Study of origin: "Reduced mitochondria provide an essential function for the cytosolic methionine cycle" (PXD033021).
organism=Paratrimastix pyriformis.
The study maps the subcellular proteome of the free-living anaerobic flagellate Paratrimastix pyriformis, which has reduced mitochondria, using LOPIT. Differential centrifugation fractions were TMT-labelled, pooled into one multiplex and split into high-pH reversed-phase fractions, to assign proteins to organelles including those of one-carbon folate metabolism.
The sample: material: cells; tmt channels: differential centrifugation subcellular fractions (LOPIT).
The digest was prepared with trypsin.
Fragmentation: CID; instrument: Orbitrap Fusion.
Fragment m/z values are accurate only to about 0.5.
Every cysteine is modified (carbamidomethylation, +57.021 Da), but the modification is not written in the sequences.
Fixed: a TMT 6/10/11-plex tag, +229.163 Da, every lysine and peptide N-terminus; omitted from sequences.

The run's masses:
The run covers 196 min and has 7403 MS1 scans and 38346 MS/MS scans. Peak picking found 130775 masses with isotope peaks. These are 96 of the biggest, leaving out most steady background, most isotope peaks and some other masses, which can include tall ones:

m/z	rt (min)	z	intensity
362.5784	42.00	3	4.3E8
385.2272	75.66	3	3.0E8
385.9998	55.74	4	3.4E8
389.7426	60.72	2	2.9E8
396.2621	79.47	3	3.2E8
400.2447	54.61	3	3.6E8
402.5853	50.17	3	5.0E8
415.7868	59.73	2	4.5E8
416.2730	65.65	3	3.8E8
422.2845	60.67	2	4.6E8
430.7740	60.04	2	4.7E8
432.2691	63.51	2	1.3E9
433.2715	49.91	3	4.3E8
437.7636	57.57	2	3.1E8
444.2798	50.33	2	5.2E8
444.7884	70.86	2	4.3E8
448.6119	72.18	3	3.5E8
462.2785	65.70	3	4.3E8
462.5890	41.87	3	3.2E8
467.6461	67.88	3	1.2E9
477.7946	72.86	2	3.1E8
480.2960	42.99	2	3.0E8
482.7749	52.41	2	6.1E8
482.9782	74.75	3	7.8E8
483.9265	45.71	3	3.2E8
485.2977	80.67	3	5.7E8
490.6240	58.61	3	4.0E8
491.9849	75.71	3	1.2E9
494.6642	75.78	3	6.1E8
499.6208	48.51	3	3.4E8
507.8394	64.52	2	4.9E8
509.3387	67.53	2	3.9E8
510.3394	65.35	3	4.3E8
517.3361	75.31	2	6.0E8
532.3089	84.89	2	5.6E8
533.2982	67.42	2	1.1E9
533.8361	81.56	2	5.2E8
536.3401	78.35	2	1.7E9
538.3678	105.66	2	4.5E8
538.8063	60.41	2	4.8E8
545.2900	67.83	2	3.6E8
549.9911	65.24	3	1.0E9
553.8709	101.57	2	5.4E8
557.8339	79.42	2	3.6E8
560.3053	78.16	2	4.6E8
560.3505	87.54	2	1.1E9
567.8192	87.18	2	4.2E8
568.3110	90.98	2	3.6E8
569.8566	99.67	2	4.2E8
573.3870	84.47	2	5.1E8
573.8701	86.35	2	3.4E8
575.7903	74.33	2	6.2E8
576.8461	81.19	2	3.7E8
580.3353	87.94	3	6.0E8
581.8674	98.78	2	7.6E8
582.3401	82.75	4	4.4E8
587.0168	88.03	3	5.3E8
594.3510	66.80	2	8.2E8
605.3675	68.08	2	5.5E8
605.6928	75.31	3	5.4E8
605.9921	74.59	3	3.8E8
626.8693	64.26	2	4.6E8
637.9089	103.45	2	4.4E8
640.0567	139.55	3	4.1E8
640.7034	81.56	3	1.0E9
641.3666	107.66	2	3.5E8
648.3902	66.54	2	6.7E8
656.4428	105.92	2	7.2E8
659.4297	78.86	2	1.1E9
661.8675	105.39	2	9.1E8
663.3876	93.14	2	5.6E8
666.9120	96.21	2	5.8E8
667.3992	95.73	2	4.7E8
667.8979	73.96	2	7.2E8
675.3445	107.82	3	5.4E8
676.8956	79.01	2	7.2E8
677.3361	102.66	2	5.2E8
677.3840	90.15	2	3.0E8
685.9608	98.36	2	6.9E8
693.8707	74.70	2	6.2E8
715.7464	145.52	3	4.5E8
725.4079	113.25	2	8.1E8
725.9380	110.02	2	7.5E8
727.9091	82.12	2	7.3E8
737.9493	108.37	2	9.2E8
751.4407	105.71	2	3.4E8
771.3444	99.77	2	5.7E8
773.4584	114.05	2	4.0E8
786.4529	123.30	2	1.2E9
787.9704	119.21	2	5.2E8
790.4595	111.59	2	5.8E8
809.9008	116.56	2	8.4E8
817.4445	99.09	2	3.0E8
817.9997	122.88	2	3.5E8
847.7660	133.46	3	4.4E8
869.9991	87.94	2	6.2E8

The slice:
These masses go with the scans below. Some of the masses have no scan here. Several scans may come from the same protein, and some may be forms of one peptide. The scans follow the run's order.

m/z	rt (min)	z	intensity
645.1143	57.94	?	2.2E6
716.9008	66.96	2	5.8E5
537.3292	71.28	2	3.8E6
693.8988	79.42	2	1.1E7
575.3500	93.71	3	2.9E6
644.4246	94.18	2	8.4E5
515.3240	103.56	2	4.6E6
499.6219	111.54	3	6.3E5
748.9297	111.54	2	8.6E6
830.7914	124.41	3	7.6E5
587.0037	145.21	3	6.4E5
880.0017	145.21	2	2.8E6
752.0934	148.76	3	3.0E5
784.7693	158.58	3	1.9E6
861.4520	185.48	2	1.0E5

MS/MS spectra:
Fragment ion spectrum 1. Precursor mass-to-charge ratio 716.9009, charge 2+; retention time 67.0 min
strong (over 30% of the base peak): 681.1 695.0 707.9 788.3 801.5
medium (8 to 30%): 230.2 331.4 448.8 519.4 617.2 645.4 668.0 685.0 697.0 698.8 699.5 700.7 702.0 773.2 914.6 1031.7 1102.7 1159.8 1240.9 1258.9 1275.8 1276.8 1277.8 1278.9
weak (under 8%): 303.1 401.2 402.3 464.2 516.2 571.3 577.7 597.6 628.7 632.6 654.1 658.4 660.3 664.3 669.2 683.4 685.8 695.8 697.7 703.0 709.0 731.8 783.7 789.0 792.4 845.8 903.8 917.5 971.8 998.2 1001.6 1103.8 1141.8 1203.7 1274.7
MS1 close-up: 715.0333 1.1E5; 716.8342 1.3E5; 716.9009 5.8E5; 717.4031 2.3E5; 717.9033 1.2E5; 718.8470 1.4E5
Marked peaks: a1 = 303.1, b1 = 331.4, b2 = 402.3, y5 = 519.4, a4 = 617.2, b4 = 645.4, precursor-H2O++ = 707.9, y8 = 788.3, b6 = 801.5, b7 = 914.6, y9 = 917.5, b8 = 1001.6, y10 = 1031.7, y11 = 1102.7, y11 13C = 1103.8, b10-H2O = 1141.8, b10 = 1159.8, b11 = 1258.9
Suggested sequence: TANEGVLSGTVR (confidence 99%)

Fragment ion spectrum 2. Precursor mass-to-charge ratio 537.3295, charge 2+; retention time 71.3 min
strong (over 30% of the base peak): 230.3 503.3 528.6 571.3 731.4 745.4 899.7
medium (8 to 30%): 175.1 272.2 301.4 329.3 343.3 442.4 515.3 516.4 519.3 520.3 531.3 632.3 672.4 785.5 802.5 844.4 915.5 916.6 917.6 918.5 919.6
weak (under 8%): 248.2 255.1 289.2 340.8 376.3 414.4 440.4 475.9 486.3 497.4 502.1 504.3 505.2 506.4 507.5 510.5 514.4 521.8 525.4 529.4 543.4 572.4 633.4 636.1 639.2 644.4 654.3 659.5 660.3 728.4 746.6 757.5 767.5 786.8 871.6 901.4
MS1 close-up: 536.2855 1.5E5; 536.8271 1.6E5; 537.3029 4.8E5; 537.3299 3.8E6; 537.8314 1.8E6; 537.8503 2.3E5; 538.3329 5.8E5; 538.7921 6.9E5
Marked peaks: y1 = 175.1, y2-NH3 = 272.2, y2 = 289.2, a1 = 301.4, b1 = 329.3, a2 = 414.4, b2 = 442.4, y4-NH3 = 486.3, y4 = 503.3, y4 13C = 504.3, precursor-H2O++ = 528.6, a3 = 543.4, b3 = 571.3, b3 13C = 572.4, y5 = 632.3, y5 13C = 633.4, a4 = 644.4, b4 = 672.4, y6-NH3 = 728.4, y6 = 745.4, y6 13C = 746.6, b5-H2O = 767.5, b5 = 785.5, a6 = 871.6, b6 = 899.7
Suggested sequence: VIETINR (confidence 55%); or VIETLNR (confidence 40%)
Mass alone cannot separate the I and L versions.

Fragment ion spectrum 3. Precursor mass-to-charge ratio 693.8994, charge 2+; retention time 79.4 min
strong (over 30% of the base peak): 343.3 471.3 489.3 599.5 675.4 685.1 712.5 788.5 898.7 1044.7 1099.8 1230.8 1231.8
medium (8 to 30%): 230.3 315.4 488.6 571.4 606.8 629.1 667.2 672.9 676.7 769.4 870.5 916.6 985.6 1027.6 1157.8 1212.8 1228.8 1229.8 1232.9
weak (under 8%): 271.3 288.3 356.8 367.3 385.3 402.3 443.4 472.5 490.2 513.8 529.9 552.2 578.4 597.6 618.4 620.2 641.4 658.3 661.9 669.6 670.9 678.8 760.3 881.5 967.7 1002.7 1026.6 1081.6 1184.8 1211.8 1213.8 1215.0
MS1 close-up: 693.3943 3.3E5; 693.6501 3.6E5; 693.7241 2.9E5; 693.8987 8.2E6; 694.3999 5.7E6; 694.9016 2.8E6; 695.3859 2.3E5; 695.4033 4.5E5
Marked peaks: y2-NH3 = 271.3, y2 = 288.3, a1 = 315.4, b1 = 343.3, y3-NH3 = 385.3, y3 = 402.3, a2 = 443.4, b2 = 471.3, b2 13C = 472.5, y4 = 489.3, y4 13C = 490.2, a3 = 571.4, b3 = 599.5, y5 = 618.4, y6-NH3 = 658.3, y6 = 675.4, precursor-H2O++ = 685.1, b4 = 712.5, b5 = 769.4, y7 = 788.5, a6 = 870.5, b6-NH3 = 881.5, b6 = 898.7, y8 = 916.6, b7-H2O = 967.7, b7 = 985.6, y9-H2O = 1026.6, y9-NH3 = 1027.6, y9 = 1044.7, b8-H2O = 1081.6, b8 = 1099.8, a9 = 1184.8, b9 = 1212.8, b9 13C = 1213.8
Suggested sequence: LQQLGESNLR (confidence 99%)

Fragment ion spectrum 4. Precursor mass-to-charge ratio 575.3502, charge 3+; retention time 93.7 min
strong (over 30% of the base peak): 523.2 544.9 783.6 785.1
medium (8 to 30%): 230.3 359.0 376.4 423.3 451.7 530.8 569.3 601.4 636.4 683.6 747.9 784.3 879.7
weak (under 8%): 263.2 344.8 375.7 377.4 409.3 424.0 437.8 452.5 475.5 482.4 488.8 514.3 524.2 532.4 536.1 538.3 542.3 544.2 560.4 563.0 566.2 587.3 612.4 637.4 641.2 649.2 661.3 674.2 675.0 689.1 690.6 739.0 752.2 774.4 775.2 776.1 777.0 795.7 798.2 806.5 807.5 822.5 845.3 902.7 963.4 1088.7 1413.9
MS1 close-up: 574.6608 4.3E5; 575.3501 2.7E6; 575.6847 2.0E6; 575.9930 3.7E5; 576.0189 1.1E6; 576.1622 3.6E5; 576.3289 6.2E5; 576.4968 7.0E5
Marked peaks: b2++ or b1 = 359.0, y1 = 376.4, y1 13C = 377.4, b3++ = 423.3, b4++ = 451.7, y2 = 523.2, y2 13C = 524.2, b5++ = 544.9, precursor-H2O+++ = 569.3, b6++ = 601.4, y3 = 636.4, y3 13C = 637.4, y7++ = 683.6, y4 = 822.5, y5 = 879.7
Suggested sequence: EKEGWIFK (confidence 99%)

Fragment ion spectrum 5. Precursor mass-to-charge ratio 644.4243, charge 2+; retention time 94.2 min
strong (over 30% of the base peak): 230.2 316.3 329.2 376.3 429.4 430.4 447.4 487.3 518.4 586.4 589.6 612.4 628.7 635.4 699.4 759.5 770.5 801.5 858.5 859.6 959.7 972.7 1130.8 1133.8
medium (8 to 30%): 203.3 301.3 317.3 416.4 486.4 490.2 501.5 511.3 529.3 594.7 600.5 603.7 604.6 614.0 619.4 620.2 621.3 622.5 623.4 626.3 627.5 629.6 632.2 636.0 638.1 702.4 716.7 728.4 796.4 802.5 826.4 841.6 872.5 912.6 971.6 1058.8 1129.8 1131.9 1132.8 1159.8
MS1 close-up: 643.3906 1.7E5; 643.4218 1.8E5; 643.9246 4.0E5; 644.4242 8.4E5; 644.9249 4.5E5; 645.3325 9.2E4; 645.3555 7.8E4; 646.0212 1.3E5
Marked peaks: a1 = 301.3, b1 = 329.2, y1 = 376.3, b2 = 416.4, y2-H2O = 429.4, y2 = 447.4, a3 = 501.5, b3-H2O = 511.3, y3 = 518.4, b3 = 529.3, b4 = 586.4, precursor-H2O++ = 635.4, b5 = 699.4, y5 = 702.4, y6 = 759.5, b6 = 770.5, b7 = 841.6, y7 = 872.5, b8 = 912.6, y8 = 959.7
Suggested sequence: VSLGIAAAK (confidence 99%)

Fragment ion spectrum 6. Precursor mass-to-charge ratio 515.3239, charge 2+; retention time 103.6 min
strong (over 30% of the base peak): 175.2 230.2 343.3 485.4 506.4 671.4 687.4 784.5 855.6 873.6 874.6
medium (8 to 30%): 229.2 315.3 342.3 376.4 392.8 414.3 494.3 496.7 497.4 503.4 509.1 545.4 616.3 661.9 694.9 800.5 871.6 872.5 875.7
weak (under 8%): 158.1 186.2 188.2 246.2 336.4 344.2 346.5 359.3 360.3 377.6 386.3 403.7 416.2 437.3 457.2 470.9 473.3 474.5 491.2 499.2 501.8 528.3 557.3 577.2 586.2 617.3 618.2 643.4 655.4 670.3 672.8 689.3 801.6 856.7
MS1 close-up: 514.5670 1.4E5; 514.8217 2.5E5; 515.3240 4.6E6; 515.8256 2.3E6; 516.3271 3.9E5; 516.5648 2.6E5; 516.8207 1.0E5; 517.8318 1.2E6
Marked peaks: y1-NH3 = 158.1, y1 = 175.2, y2-NH3 = 229.2, y2 = 246.2, a1 = 315.3, y3-NH3 = 342.3, b1 = 343.3, y3 = 359.3, a2 = 386.3, b2 = 414.3, b3 = 485.4, precursor-H2O++ = 506.4, y4-NH3 = 528.3, y4 = 545.4, y5 = 616.3, y5 13C = 617.3, y6-NH3 = 670.3, b4 = 671.4, y6 = 687.4, b5 = 784.5, b6 = 855.6, b6 13C = 856.7
Suggested sequence: LAAWIAR (confidence 70%); or IAAWLAR (confidence 30%)
Mass alone cannot separate the I and L versions.

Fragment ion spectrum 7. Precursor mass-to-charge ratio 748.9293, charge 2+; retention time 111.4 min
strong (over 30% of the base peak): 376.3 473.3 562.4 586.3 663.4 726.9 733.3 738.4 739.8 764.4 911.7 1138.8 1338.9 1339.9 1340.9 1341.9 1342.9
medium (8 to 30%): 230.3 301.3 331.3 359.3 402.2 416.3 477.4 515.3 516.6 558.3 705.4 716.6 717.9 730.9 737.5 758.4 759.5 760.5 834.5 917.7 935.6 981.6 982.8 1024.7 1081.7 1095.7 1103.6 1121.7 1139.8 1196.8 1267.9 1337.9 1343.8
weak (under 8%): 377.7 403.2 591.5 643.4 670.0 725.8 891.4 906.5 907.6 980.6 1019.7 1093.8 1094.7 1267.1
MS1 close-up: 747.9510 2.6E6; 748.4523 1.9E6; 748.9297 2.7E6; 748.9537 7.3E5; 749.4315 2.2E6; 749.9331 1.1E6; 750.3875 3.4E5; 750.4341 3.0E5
Marked peaks: a1 = 331.3, b1 = 359.3, y1 = 376.3, b2 = 416.3, b3 = 473.3, a4 = 558.3, y2 = 562.4, b4 = 586.3, y3 = 663.4, a5 = 705.4, b5 = 733.3, precursor-H2O++ = 739.8, y4 = 764.4, b6 = 834.5, a7 = 907.6, y5 = 911.7, b7 = 935.6, y6 = 1024.7, y7 = 1081.7, a8 = 1093.8, b8-H2O = 1103.6, b8 = 1121.7, y8 = 1138.8, y8 13C = 1139.8
Suggested sequence: EGGIFTTWK (confidence 99%)

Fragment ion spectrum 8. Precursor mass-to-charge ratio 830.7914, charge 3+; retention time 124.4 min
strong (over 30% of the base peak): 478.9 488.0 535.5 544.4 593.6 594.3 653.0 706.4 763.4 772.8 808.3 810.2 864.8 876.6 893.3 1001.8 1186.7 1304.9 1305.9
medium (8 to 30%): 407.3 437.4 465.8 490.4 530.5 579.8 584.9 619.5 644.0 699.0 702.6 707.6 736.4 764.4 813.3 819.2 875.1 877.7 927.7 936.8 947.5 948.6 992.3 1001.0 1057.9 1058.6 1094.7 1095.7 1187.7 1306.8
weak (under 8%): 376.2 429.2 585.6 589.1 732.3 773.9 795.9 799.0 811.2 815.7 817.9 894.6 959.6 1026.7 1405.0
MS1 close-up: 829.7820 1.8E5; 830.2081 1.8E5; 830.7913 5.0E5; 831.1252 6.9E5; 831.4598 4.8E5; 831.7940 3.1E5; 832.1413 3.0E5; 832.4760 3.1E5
Marked peaks: y1 = 376.2, b5++ = 437.4, b6++ = 488.0, y2 = 490.4, b7++ = 544.4, y3 = 619.5, y10-H2O++ = 644.0, y10++ = 653.0, b10++ = 699.0, y11++ = 702.6, y4 = 706.4, y4 13C = 707.6, b4 = 736.4, y5 = 763.4, y5 13C = 764.4, b11++ = 772.8, b12-H2O++ = 799.0, b12++ = 808.3, b13++ = 864.8, y6 = 876.6, y6 13C = 877.7, b14++ = 893.3, b15-H2O++ = 927.7, b15++ = 936.8, y7 = 947.5, y7 13C = 948.6, b16-H2O++ = 992.3, b16++ = 1001.0, b17++ = 1057.9, y8 = 1094.7, y8 13C = 1095.7, b8 = 1186.7, b8 13C = 1187.7, y10 = 1304.9, y10 13C = 1305.9
Suggested sequence: CAQFHTIVPIFAIGSENK (confidence 99%)

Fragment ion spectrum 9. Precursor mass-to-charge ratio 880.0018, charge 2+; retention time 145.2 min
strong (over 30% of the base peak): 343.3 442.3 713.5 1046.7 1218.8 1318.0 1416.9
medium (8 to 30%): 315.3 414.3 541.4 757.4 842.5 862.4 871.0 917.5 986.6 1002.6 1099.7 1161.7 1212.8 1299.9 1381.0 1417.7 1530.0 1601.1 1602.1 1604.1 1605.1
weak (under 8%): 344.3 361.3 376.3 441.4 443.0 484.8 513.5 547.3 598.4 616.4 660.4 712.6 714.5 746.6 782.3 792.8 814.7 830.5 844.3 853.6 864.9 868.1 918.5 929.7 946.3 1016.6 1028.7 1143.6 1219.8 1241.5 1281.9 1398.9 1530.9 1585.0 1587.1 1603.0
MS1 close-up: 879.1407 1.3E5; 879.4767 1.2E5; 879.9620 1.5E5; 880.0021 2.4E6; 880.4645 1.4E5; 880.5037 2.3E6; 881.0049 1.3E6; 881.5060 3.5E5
Marked peaks: a1 = 315.3, b1 = 343.3, y2 = 361.3, a2 = 414.3, b2 or y3-H2O = 442.3, a3 = 513.5, b3 = 541.4, y4 = 547.3, y5 = 660.4, b5 = 713.5, b5 13C = 714.5, a6 = 814.7, y7 = 830.5, b6 = 842.5, precursor-H2O++ = 871.0, y8 = 917.5, y8 13C = 918.5, b7 = 929.7, b8 = 986.6, y9-H2O = 1028.7, y9 = 1046.7, b9 = 1099.7, y10-H2O = 1143.6, y10 = 1161.7, b10 = 1212.8, y11 = 1218.8, y11 13C = 1219.8, b11-H2O = 1281.9, b11 = 1299.9, y12 = 1318.0, b12-H2O = 1381.0, y13 = 1416.9, y13 13C = 1417.7, b13 = 1585.0
Suggested sequence: LVVGDESGLLSVWR (confidence 99%)

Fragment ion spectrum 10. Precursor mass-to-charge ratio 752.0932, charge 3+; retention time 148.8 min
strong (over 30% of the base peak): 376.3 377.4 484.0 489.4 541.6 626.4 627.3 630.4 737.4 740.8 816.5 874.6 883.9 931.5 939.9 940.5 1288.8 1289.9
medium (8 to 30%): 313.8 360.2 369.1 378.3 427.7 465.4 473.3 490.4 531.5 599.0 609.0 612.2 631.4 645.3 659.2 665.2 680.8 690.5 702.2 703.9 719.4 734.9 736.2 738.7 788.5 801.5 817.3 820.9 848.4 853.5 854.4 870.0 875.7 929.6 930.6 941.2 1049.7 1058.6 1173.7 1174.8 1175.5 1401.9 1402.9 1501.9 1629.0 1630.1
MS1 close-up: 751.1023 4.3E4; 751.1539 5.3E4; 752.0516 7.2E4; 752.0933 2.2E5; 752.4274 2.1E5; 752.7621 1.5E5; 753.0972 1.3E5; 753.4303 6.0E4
Marked peaks: y3++ = 313.8, y1 = 376.3, y6++ = 484.0, y2 = 489.4, y2 13C = 490.4, y7++ = 541.6, y8++ = 599.0, y3 = 626.4, y3 13C = 627.3, b4 = 630.4, b4 13C = 631.4, b9++ = 645.3, a5 = 788.5, b5 = 816.5, b5 13C = 817.3, y5 = 853.5, y5 13C = 854.4, b13-H2O++ = 874.6, b13++ = 883.9, b6 = 929.6, b6 13C = 930.6, y14++ or b14++ = 939.9, b7 = 1058.6, b8 = 1173.7, b8 13C = 1174.8, b9 = 1288.8
Suggested sequence: FPGVWLEDDIVQHLK (confidence 99%)

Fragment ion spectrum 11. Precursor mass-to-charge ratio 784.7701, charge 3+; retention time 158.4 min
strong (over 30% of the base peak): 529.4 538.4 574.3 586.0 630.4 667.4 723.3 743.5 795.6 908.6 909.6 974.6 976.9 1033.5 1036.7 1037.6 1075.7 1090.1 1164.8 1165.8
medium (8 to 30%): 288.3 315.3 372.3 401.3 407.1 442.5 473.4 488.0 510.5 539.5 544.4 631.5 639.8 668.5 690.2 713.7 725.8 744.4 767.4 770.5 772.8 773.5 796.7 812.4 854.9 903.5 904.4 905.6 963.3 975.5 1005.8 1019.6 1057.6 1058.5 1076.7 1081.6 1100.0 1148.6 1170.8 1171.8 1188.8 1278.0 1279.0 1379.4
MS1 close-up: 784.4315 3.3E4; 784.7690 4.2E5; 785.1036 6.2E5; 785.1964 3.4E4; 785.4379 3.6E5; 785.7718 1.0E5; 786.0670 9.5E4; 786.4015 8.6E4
Marked peaks: y2 = 288.3, a1 = 315.3, y3 = 401.3, a3 = 473.4, b7++ = 488.0, y4 = 538.4, y4 13C = 539.5, b9-H2O++ = 586.0, b4 = 630.4, b4 13C = 631.5, y10++ = 639.8, y5 = 667.4, y5 13C = 668.5, y11++ = 690.2, b11++ = 723.3, y12++ = 725.8, b5 = 743.5, b5 13C = 744.4, b12-H2O++ = 770.5, y6 = 795.6, y6 13C = 796.7, b6 = 903.5, b6 13C = 904.4, y7 = 908.6, y7 13C = 909.6, b7 = 974.6, b7 13C = 975.5, b15++ = 976.9, y17++ = 1005.8, y8-NH3 = 1019.6, b16++ = 1033.5, y8 = 1036.7, y8 13C = 1037.6, b8-H2O = 1057.6, b8-H2O 13C = 1058.5, b8 = 1075.7, b8 13C = 1076.7, b17++ = 1090.1, y9 = 1164.8, b9 = 1188.8
Suggested sequence: LASELCATLQQLQEHLIR (confidence 99%)

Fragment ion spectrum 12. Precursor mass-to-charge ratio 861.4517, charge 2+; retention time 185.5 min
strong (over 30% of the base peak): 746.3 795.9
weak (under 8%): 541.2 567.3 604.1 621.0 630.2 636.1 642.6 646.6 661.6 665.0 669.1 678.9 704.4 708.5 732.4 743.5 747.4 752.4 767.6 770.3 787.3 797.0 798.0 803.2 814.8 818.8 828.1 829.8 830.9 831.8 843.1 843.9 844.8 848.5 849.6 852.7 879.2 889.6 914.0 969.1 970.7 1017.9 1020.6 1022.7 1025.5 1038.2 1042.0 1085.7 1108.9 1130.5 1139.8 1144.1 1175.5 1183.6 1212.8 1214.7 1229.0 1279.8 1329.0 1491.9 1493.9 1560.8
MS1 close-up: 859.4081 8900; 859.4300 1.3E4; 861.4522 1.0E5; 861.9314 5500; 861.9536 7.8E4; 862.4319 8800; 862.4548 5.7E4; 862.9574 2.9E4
Marked peaks: b4 = 743.5, y6 = 752.4, y7-H2O = 848.5, precursor-H2O++ = 852.7, b6 = 970.7, b7 = 1085.7, b10 = 1491.9
Suggested sequence: VWDLLNDENYVL (confidence 90%)

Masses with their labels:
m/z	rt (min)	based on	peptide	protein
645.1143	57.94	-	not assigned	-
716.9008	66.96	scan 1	TANEGVLSGTVR	Aminotransferase (A0ABQ8UH07)
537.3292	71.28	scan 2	VIETINR (I or L uncertain)	PH domain-containing protein (A0ABQ8UVQ2)
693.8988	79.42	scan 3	LQQLGESNLR	PH domain-containing protein (A0ABQ8UVQ2)
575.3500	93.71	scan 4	EKEGWIFK	PH domain-containing protein (A0ABQ8UVQ2)
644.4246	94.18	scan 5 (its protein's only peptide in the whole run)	VSLGIAAAK	Uncharacterized protein (A0ABQ8US03) (rests on one peptide)
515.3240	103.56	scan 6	LAAWIAR (I or L uncertain)	Pre-rRNA-processing protein RIX1 N-terminal domain-containing protein (A0ABQ8UVU8)
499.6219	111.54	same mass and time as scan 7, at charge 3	EGGIFTTWK	PH domain-containing protein (A0ABQ8UVQ2)
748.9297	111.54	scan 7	EGGIFTTWK	PH domain-containing protein (A0ABQ8UVQ2)
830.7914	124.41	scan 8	CAQFHTIVPIFAIGSENK	Intraflagellar transport protein (A0ABQ8URT2)
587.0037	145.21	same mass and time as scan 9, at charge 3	LVVGDESGLLSVWR	Intraflagellar transport protein (A0ABQ8URT2)
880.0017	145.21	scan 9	LVVGDESGLLSVWR	Intraflagellar transport protein (A0ABQ8URT2)
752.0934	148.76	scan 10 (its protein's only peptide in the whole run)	FPGVWLEDDIVQHLK	Uncharacterized protein (A0ABQ8USG1) (rests on one peptide)
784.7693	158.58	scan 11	LASELCATLQQLQEHLIR	PH domain-containing protein (A0ABQ8UVQ2)
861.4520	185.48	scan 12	VWDLLNDENYVL	Intraflagellar transport protein (A0ABQ8URT2)

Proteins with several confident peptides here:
- Scans 2, 3, 4, 7 and 11: 5 peptides of PH domain-containing protein (PAPYR_1382, A0ABQ8UVQ2). These scans cover residues 10-26, 129-135, 229-238 and 246-263 of its 556 residues.
- Scans 8, 9 and 12: 3 peptides of Intraflagellar transport protein (PAPYR_2273, A0ABQ8URT2). These scans cover residues 13-30, 102-115 and 265-276 of its 343 residues.